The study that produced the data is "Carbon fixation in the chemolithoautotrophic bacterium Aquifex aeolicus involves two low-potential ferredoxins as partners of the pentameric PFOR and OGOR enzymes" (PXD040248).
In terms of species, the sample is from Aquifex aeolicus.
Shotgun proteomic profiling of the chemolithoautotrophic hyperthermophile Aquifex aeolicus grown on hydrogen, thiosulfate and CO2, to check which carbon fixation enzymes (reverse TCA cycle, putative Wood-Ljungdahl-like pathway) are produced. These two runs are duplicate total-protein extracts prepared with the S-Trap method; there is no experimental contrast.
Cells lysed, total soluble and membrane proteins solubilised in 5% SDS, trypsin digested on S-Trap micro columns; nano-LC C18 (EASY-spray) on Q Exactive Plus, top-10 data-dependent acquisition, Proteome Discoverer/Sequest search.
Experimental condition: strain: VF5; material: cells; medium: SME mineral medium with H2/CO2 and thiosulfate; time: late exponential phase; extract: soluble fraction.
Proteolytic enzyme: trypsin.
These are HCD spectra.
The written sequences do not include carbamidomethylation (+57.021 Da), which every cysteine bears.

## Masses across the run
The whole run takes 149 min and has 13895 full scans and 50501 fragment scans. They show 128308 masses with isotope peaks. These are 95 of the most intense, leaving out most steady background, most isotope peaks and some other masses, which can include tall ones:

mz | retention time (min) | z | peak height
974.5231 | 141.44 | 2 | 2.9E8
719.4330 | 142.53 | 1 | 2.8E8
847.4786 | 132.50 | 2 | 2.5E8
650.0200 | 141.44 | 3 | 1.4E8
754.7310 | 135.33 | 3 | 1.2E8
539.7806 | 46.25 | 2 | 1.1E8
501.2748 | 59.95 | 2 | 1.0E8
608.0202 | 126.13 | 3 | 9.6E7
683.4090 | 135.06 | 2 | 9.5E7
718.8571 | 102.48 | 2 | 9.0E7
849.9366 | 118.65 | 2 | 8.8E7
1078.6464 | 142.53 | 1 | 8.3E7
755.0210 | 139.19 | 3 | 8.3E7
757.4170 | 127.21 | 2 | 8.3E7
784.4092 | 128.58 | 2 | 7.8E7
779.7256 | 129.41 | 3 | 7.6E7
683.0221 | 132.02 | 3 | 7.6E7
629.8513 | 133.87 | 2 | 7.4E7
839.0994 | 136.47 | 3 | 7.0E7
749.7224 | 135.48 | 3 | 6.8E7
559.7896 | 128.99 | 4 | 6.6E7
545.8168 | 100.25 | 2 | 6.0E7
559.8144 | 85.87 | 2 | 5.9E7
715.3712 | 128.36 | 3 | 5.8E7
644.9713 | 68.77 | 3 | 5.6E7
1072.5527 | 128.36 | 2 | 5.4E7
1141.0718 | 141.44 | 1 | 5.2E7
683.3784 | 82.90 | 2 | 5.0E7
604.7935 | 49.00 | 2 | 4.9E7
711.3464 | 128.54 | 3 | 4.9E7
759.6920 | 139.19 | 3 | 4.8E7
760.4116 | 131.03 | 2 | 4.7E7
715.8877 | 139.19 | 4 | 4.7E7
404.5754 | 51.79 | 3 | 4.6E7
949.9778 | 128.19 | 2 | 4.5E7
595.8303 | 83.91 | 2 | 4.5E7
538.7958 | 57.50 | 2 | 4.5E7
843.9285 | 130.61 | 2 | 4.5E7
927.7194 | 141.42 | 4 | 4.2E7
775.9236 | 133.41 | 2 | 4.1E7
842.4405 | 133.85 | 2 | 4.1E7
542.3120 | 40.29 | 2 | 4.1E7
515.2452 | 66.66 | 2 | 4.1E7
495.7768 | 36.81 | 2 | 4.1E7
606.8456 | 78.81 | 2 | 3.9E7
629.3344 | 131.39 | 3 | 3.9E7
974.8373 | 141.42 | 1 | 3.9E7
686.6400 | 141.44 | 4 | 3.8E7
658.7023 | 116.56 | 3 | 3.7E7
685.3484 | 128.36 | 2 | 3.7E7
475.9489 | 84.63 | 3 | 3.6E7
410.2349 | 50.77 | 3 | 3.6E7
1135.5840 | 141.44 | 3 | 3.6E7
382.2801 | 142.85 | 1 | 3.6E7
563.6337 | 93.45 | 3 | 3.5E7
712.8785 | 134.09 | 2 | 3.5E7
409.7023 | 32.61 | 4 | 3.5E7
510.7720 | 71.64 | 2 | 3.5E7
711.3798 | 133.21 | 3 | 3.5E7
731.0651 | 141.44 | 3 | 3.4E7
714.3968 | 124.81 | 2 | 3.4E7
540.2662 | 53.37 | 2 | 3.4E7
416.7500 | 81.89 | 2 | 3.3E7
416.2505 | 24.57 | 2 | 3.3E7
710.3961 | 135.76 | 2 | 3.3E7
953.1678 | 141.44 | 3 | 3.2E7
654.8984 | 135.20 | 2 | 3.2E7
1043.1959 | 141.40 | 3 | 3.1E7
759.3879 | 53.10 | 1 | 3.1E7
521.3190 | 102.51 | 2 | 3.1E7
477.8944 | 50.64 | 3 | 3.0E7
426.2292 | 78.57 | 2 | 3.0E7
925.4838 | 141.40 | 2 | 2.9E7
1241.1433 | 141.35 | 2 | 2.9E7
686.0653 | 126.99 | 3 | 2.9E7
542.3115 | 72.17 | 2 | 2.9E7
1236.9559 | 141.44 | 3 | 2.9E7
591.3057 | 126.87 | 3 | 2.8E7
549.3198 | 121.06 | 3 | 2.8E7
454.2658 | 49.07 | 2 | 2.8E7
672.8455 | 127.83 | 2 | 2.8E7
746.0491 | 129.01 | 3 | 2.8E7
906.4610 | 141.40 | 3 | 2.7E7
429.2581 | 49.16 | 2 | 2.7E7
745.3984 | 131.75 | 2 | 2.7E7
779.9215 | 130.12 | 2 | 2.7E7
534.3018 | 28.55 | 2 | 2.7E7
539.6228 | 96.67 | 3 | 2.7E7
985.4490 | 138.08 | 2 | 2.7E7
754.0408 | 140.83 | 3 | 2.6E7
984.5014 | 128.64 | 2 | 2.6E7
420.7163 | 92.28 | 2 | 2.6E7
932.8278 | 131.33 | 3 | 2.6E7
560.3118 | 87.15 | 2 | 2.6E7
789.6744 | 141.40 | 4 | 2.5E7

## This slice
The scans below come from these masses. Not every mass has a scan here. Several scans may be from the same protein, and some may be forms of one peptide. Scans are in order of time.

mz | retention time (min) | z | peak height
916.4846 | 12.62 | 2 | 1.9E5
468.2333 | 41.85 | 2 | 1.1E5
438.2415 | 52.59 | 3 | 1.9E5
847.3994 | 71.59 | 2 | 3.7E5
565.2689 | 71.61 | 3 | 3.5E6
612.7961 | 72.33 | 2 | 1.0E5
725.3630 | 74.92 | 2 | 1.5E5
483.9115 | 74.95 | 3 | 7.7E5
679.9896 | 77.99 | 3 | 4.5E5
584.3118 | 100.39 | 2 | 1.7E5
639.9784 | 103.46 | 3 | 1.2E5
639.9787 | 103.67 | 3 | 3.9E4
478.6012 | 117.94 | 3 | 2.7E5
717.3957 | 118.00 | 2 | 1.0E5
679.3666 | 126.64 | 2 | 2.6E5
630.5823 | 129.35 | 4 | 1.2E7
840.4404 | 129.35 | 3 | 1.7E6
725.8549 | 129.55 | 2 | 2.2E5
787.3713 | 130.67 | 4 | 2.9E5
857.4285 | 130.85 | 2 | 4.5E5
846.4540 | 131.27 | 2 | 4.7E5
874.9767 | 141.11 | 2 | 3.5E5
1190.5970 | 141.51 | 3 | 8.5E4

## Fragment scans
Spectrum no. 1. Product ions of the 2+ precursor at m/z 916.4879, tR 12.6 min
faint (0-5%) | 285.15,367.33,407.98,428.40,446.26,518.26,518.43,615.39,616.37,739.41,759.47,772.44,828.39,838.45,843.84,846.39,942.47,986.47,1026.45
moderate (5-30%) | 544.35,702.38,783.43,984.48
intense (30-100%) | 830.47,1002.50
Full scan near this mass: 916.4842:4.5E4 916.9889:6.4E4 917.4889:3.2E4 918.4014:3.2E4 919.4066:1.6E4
Annotation: 830.47 is y7, 846.39 is b6, 1002.50 is b7, 828.39 is b6-H2O, 984.48 is b7-H2O
Suggested sequence: (+42.01)-MMEWILRDILRTGR
Confidence: low

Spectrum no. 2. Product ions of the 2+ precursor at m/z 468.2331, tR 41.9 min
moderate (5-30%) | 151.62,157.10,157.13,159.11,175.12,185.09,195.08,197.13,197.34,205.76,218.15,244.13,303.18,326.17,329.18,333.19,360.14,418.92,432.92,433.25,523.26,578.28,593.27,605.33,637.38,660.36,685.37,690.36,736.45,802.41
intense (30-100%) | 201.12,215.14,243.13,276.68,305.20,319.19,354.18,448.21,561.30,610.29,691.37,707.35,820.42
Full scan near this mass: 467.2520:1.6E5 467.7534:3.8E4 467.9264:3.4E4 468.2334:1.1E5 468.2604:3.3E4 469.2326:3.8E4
Annotation: 175.12 is y1, 523.26 is y4, 610.29 is y5, 707.35 is y6, 354.18 is y6++, 326.17 is b3, 593.27 is y5-NH3, 802.41 is y7-H2O, 201.12 is a2
Suggested sequence: DIPSNAYR
Confidence: high

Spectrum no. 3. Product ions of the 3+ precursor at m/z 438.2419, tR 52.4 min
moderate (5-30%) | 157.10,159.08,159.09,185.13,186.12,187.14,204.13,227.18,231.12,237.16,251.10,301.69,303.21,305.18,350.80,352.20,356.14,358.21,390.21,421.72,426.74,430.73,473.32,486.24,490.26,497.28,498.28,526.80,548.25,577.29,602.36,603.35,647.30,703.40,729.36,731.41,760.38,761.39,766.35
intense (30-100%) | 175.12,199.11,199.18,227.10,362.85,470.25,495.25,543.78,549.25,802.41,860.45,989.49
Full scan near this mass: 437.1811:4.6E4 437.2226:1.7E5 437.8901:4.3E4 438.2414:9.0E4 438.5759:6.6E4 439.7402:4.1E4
Annotation: 175.12 is y1, 303.21 is y2, 473.32 is y4, 237.16 is y4++, 602.36 is y5, 301.69 is y5++, 731.41 is y6, 860.45 is y7, 430.73 is y7++, 989.49 is y8, 495.25 is y8++, 543.78 is y9++, 362.85 is y9+++, 227.18 is b2, 421.72 is y7-H2O++, 486.24 is y8-H2O++, 199.18 is a2, 199.11 is internal-PE-CO, 227.10 is internal-PE, 356.14 is internal-PEE
Suggested sequence: LLPEEEEGIKR
Confidence: high

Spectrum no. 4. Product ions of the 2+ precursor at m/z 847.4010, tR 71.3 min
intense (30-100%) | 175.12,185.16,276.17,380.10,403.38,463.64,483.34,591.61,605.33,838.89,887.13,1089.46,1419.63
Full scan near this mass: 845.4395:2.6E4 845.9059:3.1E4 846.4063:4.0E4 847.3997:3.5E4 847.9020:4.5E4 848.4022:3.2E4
Annotation: 175.12 is y1, 276.17 is y2, 605.33 is y5, 1089.46 is b8, 838.89 is prec-NH3++
Suggested sequence: WNQERPYDISETR
Confidence: fairly high

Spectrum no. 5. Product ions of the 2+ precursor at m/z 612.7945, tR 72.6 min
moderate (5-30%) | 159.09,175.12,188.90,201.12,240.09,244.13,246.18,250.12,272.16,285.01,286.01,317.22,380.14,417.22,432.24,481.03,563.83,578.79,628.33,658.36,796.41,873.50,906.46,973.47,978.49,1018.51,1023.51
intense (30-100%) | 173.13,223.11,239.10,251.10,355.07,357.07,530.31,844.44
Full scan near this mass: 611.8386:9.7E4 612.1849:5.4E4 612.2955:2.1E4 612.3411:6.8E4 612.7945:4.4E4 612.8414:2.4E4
Annotation: 175.12 is y1, 417.22 is y3, 530.31 is y4, 658.36 is y5, 844.44 is y6, 973.47 is y7, 251.10 is b2, 380.14 is b3, 223.11 is a2, 159.09 is imm W
Suggested sequence: SYEWQIQNR selected as M+1
Confidence: high

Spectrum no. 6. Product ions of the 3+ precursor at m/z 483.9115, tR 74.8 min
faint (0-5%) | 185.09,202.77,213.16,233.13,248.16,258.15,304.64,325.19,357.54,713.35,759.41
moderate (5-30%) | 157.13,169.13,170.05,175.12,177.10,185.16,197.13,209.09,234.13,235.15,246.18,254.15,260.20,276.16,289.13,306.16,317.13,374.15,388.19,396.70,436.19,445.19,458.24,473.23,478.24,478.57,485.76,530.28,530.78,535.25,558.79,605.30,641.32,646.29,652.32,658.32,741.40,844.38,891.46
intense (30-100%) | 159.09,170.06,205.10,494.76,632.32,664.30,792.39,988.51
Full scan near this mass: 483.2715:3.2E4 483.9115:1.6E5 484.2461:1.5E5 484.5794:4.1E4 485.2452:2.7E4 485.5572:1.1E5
Annotation: 276.16 is y2, 436.19 is y3, 535.25 is y4, 664.30 is y5, 792.39 is y6, 396.70 is y6++, 891.46 is y7, 988.51 is y8, 494.76 is y8++, 530.28 is y9++, 558.79 is y10++, 632.32 is y11++, 458.24 is b8++, 258.15 is y2-H2O, 646.29 is y5-H2O, 388.19 is y6-NH3++, 485.76 is y8-H2O++, 306.16 is a2, 478.24 is prec-NH3+++, 169.13 is internal-PV-CO, 177.10 is internal-FG-CO, 197.13 is internal-PV, 205.10 is internal-FG, 325.19 is internal-GAPV, 159.09 is imm W, 478.57 is prec-NH3+++ isotope
Suggested sequence: WFGAPVKEVCEK
Confidence: high

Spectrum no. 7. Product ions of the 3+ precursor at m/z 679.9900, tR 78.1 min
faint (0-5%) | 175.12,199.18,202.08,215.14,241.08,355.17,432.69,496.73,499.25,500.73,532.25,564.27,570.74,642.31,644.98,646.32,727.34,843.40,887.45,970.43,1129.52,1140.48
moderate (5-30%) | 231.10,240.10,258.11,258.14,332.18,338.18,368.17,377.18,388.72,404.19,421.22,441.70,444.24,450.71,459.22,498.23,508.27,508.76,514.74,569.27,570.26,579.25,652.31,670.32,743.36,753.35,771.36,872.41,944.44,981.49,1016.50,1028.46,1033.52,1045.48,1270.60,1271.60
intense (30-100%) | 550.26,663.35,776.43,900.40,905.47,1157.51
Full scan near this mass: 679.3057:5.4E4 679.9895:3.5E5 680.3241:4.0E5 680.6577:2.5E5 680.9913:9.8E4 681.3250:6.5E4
Annotation: nothing assigned
Suggested sequence: not identified

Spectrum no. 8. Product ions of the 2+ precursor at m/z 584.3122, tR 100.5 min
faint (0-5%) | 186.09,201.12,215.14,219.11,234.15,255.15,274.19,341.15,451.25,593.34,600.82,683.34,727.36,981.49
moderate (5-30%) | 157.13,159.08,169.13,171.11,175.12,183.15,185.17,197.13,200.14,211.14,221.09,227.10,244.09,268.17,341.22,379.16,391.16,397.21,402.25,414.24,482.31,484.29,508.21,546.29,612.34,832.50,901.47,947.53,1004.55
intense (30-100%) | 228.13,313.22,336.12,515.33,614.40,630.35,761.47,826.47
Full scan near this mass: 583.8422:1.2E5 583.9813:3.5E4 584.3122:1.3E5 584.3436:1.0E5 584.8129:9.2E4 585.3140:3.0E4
Annotation: 175.12 is y1, 274.19 is y2, 402.25 is y3, 515.33 is y4, 614.40 is y5, 761.47 is y6, 832.50 is y7, 947.53 is y8, 1004.55 is y9, 221.09 is b2, 336.12 is b3, 244.09 is internal-GDA, 391.16 is internal-GDAF
Suggested sequence: YGDAFVIQVR
Confidence: high
Another precursor seems to contribute: IGGIPVPGIESK/2 at m/z 583.84, with 171.11 is b2, 228.13 is b3, 234.15 is y2, 341.22 is b4, 630.35 is y6, 826.47 is y8

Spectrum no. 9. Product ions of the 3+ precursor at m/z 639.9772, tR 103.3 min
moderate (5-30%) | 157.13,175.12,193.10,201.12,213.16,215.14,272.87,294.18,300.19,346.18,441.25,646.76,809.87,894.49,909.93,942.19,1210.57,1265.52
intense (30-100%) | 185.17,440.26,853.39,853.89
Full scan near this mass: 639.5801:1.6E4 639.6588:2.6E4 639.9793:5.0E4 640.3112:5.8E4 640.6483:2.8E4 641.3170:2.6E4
Annotation: 294.18 is y2, 441.25 is y3, 809.87 is y12++, 853.39 is y13++, 909.93 is y14++, 213.16 is b2, 300.19 is b3, 185.17 is a2, 201.12 is internal-LS, 853.89 is y13++ isotope
Suggested sequence: VLSYEREEVNEEFFK
Confidence: fairly high

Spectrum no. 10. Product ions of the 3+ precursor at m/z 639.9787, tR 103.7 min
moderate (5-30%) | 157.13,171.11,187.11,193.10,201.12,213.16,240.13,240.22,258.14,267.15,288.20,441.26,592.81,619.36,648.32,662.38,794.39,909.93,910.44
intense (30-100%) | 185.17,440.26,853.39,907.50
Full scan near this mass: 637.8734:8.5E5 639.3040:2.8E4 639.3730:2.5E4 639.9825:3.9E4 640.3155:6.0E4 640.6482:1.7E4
The same precursor as scan 9 and at about the same time. The peaks in common include that scan's b2, y3, y13++ and y14++.
Annotation: 441.26 is y3, 853.39 is y13++, 909.93 is y14++, 213.16 is b2, 185.17 is a2, 201.12 is internal-LS
Suggested sequence: VLSYEREEVNEEFFK
Confidence: low

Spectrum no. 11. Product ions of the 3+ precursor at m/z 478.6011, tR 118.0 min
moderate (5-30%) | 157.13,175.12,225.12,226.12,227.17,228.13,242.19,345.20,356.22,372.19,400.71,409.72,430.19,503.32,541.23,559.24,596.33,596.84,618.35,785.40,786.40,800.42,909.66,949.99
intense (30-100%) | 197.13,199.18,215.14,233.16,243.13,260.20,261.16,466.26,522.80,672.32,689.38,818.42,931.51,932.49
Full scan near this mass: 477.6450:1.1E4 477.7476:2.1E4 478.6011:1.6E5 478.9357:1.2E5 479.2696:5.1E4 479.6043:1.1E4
Annotation: 260.20 is y2, 503.32 is y4, 618.35 is y5, 689.38 is y6, 345.20 is y6++, 818.42 is y7, 409.72 is y7++, 931.51 is y8, 466.26 is y8++, 522.80 is y9++, 596.33 is y10++, 243.13 is b2, 242.19 is y2-H2O, 800.42 is y7-H2O, 400.71 is y7-H2O++, 225.12 is b2-H2O, 372.19 is b3-H2O, 215.14 is a2, 199.18 is internal-LL-CO, 227.17 is internal-LL, 233.16 is internal-LF-CO, 261.16 is internal-LF, 356.22 is internal-LLE, 430.19 is internal-ADKD, 596.84 is y10++ isotope
Suggested sequence: ELFLLEADKDLK
Confidence: high

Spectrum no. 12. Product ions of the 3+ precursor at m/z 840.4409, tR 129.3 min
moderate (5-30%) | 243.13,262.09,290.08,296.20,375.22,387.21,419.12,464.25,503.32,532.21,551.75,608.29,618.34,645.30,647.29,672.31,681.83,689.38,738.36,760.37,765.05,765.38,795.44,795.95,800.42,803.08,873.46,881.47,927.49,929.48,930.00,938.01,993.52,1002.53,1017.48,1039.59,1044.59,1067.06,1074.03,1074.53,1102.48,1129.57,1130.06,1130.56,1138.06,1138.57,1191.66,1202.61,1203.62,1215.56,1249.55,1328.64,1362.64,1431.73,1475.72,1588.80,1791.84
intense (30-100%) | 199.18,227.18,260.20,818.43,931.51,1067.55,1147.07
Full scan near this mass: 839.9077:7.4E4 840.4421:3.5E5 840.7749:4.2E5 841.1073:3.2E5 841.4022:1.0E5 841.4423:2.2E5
Relative to scan 11, this peptide measures about 1085.52 Da heavier. Recurring here: that scan's y2, y4, y5, y6, y7 and y8. Moved by the same mass: scan 11's b2 to 1328.64 (b11 here).
Annotation: 260.20 is y2, 375.22 is y3, 503.32 is y4, 618.34 is y5, 689.38 is y6, 818.43 is y7, 931.51 is y8, 1044.59 is y9, 1191.66 is y10, 795.44 is y13++, 881.47 is y15++, 938.01 is y16++, 1002.53 is y17++, 1067.06 is y18++, 1147.07 is y19++, 765.05 is y19+++, 1203.62 is y20++, 227.18 is b2, 387.21 is b3, 645.30 is b5, 1215.56 is b10, 608.29 is b10++, 1328.64 is b11, 1475.72 is b12, 738.36 is b12++, 1588.80 is b13, 1130.56 is b19++, 800.42 is y7-H2O, 993.52 is y17-H2O++, 1138.06 is y19-H2O++, 1138.57 is y19-NH3++, 199.18 is a2, 243.13 is internal-EL, 262.09 is internal-CE-CO, 290.08 is internal-CE, 419.12 is internal-CEE, 532.21 is internal-ICEE, 765.38 is y19+++ isotope, 795.95 is y13++ isotope, 1067.55 is y18++ isotope
Suggested sequence: LICEELGDRELFLLEADKDLK
Confidence: high

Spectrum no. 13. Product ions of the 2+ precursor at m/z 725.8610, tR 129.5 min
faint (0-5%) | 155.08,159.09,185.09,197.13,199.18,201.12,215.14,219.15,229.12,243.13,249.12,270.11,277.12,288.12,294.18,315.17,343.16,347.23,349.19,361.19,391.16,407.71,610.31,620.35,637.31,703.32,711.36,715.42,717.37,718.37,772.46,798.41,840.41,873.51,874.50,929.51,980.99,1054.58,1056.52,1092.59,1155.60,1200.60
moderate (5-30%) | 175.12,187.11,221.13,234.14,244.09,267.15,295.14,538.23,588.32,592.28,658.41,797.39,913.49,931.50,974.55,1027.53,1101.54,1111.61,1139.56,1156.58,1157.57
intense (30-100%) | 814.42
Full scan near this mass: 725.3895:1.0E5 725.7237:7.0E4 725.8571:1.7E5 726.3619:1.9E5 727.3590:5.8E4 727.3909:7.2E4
Annotation: 175.12 is y1, 361.19 is y2, 588.32 is y4, 717.37 is y5, 814.42 is y6, 407.71 is y6++, 913.49 is y7, 1027.53 is y8, 1156.58 is y9, 295.14 is b2, 538.23 is b4, 637.31 is b5, 797.39 is y6-NH3, 1139.56 is y9-NH3, 267.15 is a2, 197.13 is internal-VP, 244.09 is internal-EN, 249.12 is internal-FE-CO, 277.12 is internal-FE, 343.16 is internal-ENV, 391.16 is internal-FEN, 159.09 is imm W
Suggested sequence: FFENVPENLWR
Confidence: high

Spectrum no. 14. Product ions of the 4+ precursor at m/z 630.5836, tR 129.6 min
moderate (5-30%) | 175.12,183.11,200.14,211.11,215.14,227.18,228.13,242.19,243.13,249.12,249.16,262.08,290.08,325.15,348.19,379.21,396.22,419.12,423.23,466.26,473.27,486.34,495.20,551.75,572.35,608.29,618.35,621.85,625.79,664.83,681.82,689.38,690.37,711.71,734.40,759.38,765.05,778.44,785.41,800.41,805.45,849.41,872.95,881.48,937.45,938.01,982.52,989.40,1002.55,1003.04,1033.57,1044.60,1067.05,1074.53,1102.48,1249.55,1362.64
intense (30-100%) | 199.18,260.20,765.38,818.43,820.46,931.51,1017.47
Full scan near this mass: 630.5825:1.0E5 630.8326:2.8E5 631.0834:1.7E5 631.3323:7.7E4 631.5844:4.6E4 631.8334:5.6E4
The same neutral mass as scan 12, in a different charge state and at about the same time. The peaks in common include scan 12's y7, y8, y9, y15++, y16++, y17++, y18++ and y19+++.
Annotation: 260.20 is y2, 618.35 is y5, 689.38 is y6, 818.43 is y7, 931.51 is y8, 466.26 is y8++, 1044.60 is y9, 881.48 is y15++, 938.01 is y16++, 1002.55 is y17++, 1067.05 is y18++, 711.71 is y18+++, 765.05 is y19+++, 227.18 is b2, 608.29 is b10++, 664.83 is b11++, 242.19 is y2-H2O, 800.41 is y7-H2O, 872.95 is y15-NH3++, 199.18 is a2, 419.12 is internal-CEE, 765.38 is y19+++ isotope, 1003.04 is y17++ isotope
Suggested sequence: LICEELGDRELFLLEADKDLK
Confidence: high

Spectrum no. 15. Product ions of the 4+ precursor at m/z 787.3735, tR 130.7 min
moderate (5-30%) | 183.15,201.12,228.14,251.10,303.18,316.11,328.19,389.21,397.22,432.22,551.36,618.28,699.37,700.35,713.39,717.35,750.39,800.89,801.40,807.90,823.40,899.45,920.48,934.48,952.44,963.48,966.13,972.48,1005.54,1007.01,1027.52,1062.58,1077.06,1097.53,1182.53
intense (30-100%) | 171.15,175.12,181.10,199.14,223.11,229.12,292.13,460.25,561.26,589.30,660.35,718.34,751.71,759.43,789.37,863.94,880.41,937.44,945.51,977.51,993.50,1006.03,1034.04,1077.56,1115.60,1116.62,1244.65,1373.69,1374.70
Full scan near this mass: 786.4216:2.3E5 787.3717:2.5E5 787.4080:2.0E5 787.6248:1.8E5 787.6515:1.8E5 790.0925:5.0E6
Annotation: 175.12 is y1, 389.21 is y3, 460.25 is y4, 589.30 is y5, 718.34 is y6, 789.37 is y7, 952.44 is y8, 1182.53 is y10, 251.10 is b2, 1373.69 is b11, 1097.53 is b18++, 223.11 is a2, 1374.70 is b11 isotope
Suggested sequence: YSPIWINTHFNHPNEITEYAEEAVDR selected as M+1
Confidence: fairly high

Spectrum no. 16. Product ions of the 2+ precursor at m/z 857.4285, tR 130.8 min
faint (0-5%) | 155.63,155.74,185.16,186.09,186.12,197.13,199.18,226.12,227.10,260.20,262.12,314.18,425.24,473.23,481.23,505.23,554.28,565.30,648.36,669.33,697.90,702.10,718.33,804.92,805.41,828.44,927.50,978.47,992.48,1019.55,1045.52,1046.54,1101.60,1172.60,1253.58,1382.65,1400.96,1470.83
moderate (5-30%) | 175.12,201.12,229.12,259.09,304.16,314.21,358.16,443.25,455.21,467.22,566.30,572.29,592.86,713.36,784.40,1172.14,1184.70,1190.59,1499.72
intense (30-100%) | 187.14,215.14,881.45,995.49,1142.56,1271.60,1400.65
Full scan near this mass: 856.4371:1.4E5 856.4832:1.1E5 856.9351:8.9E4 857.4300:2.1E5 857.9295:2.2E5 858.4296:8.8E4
Annotation: 175.12 is y1, 304.16 is y2, 467.22 is y3, 566.30 is y4, 713.36 is y5, 784.40 is y6, 881.45 is y7, 995.49 is y8, 1142.56 is y9, 1271.60 is y10, 1400.65 is y11, 1499.72 is y12, 215.14 is b2, 314.21 is b3, 443.25 is b4, 572.29 is b5, 978.47 is y8-NH3, 1382.65 is y11-H2O, 197.13 is b2-H2O, 425.24 is b4-H2O, 554.28 is b5-H2O, 187.14 is a2, 201.12 is internal-VE-CO, 229.12 is internal-VE, 259.09 is internal-EE, 262.12 is internal-FN, 358.16 is internal-VEE, 505.23 is internal-VEEF
Suggested sequence: TLVEEFNPAFVYER
Confidence: high

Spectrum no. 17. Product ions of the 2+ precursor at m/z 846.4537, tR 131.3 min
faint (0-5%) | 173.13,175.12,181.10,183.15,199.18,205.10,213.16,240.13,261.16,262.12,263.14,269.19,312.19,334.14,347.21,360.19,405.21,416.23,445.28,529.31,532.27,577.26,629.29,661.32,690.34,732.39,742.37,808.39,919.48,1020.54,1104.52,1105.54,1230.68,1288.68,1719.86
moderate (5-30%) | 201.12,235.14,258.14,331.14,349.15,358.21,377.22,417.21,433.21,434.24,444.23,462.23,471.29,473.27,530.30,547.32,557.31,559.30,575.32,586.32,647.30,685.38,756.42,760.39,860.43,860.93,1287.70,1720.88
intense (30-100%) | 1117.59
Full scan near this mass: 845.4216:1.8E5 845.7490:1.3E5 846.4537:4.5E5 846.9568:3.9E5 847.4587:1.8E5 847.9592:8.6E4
Annotation: 261.16 is y3, 358.21 is y4, 471.29 is y5, 586.32 is y6, 685.38 is y7, 756.42 is y8, 919.48 is y9, 1020.54 is y10, 1117.59 is y11, 559.30 is y11++, 1230.68 is y12, 1287.70 is y13, 201.12 is b2, 258.14 is b3, 405.21 is b4, 462.23 is b5, 575.32 is b6, 240.13 is b3-H2O, 444.23 is b5-H2O, 557.31 is b6-H2O, 173.13 is a2, 377.22 is a4, 434.24 is a5, 547.32 is a6, 205.10 is internal-GF, 262.12 is internal-GFG, 312.19 is internal-IPT, 349.15 is internal-SGFG, 433.21 is internal-PTYA, 532.27 is internal-PTYAV, 647.30 is internal-PTYAVD
Suggested sequence: LSGFGIPTYAVDLPGGK
Confidence: high

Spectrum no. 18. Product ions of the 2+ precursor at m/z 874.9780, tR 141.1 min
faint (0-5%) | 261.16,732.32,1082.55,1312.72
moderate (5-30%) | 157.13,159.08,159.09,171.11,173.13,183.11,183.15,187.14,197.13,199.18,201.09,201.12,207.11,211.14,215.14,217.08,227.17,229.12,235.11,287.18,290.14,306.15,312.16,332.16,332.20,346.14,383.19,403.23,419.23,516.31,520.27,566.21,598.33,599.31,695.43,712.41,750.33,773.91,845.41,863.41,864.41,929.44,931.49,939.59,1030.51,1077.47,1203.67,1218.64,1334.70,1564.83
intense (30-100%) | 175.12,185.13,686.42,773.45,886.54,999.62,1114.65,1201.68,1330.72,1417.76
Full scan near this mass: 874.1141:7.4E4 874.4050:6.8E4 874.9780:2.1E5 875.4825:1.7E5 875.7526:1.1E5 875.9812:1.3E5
Annotation: 175.12 is y1, 290.14 is y2, 403.23 is y3, 516.31 is y4, 686.42 is y6, 773.45 is y7, 886.54 is y8, 999.62 is y9, 1114.65 is y10, 1201.68 is y11, 1330.72 is y12, 1417.76 is y13, 1564.83 is y14, 185.13 is b2, 332.20 is b3, 419.23 is b4, 750.33 is b7, 863.41 is b8, 1312.72 is y12-H2O, 773.91 is y14-H2O++, 732.32 is b7-H2O, 845.41 is b8-H2O, 157.13 is a2, 171.11 is internal-GL, 173.13 is internal-LS-CO, 183.11 is internal-LS-H2O, 199.18 is internal-LL-CO, 201.12 is internal-LS, 207.11 is internal-FS-CO, 217.08 is internal-SE, 227.17 is internal-LL, 229.12 is internal-DL, 235.11 is internal-FS, 306.15 is internal-AFS
Suggested sequence: LAFSESDLLSGLIIDR
Confidence: high

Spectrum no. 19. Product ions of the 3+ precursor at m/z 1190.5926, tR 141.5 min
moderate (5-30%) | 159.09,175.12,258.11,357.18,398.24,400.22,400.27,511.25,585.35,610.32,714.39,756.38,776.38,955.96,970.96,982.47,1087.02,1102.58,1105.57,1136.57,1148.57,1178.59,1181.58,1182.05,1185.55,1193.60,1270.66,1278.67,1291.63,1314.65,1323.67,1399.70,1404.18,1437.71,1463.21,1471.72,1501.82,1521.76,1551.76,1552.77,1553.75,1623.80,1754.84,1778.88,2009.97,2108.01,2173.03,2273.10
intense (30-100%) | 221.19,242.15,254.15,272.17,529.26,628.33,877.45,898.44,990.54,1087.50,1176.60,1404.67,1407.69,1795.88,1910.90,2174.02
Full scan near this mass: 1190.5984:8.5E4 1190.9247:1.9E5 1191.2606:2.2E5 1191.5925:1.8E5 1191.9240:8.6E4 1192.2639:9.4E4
Annotation: 175.12 is y1, 272.17 is y2, 400.27 is y3, 585.35 is y5, 714.39 is y6, 877.45 is y7, 990.54 is y8, 1105.57 is y9, 1176.60 is y10, 1323.67 is y11, 1437.71 is y12, 1551.76 is y13, 776.38 is y13++, 1795.88 is y15, 898.44 is y15++, 1910.90 is y16, 955.96 is y16++, 2009.97 is y17, 2173.03 is y18, 1087.02 is y18++, 1136.57 is y19++, 1314.65 is y22++, 1407.69 is y24++, 1471.72 is y25++, 400.22 is b4, 529.26 is b5, 628.33 is b6, 756.38 is b7, 1185.55 is b11, 1778.88 is y15-NH3, 1463.21 is y25-NH3++, 254.15 is b3-H2O, 511.25 is b5-H2O, 610.32 is b6-H2O, 242.15 is internal-LQ, 258.11 is internal-QE, 357.18 is internal-QEV, 159.09 is imm W, 1552.77 is y13 isotope, 2174.02 is y18 isotope
Suggested sequence: ASLQEVQGEGWIVYVDPFNNFADIYEANKPR
Confidence: fairly high

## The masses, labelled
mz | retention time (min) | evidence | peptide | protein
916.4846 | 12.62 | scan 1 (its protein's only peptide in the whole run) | (+42.01)-MMEWILRDILRTGR (uncertain) | Aldolase (A0A7C5QA68), if the peptide is right (rests on one peptide)
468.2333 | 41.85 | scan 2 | DIPSNAYR | PUA domain-containing protein (O66815)
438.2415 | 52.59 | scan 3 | LLPEEEEGIKR | aq_454
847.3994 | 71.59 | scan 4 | WNQERPYDISETR | aq_1163
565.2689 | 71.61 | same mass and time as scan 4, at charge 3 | WNQERPYDISETR | aq_1163
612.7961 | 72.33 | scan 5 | SYEWQIQNR selected as M+1 | aq_454
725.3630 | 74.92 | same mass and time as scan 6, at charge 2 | WFGAPVKEVCEK | aq_1163
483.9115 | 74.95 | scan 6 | WFGAPVKEVCEK | aq_1163
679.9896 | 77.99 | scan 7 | unassigned | -
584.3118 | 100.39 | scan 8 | YGDAFVIQVR | PUA domain-containing protein (O66815)
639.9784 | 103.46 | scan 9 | VLSYEREEVNEEFFK | PUA domain-containing protein (O66815)
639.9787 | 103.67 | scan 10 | VLSYEREEVNEEFFK (uncertain) | PUA domain-containing protein (O66815), if the peptide is right
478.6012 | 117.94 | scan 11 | ELFLLEADKDLK | aq_1163
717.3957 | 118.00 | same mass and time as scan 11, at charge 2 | ELFLLEADKDLK | aq_1163
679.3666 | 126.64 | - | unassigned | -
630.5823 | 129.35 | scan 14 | LICEELGDRELFLLEADKDLK | aq_1163
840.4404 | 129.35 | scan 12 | LICEELGDRELFLLEADKDLK | aq_1163
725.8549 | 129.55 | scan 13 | FFENVPENLWR | aq_454
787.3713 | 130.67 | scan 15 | YSPIWINTHFNHPNEITEYAEEAVDR selected as M+1 | aq_454
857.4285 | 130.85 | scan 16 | TLVEEFNPAFVYER | PUA domain-containing protein (O66815)
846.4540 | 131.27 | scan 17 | LSGFGIPTYAVDLPGGK | aq_454
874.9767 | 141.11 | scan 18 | LAFSESDLLSGLIIDR | PUA domain-containing protein (O66815)
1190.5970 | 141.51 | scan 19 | ASLQEVQGEGWIVYVDPFNNFADIYEANKPR | aq_1163

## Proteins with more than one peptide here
- Scans 2, 8, 9, 16 and 18: 5 peptides of PUA domain-containing protein (aq_533, O66815). These scans cover residues 60-74, 86-119 and 133-146 of its 380 residues. Scan 10 may belong here too.
- Scans 3, 5, 13, 15 and 17: 5 peptides of Putative L-lysine 2,3-aminomutase aq_454 (aq_454, O66761). These scans cover residues 4-23, 36-46, 219-244 and 316-332 of its 370 residues.
- Scans 4, 6, 11, 12, 14 and 19: 5 peptides of Uncharacterized protein aq_1163 (aq_1163, O67227). These scans cover residues 8-40, 56-86 and 91-103 of its 125 residues.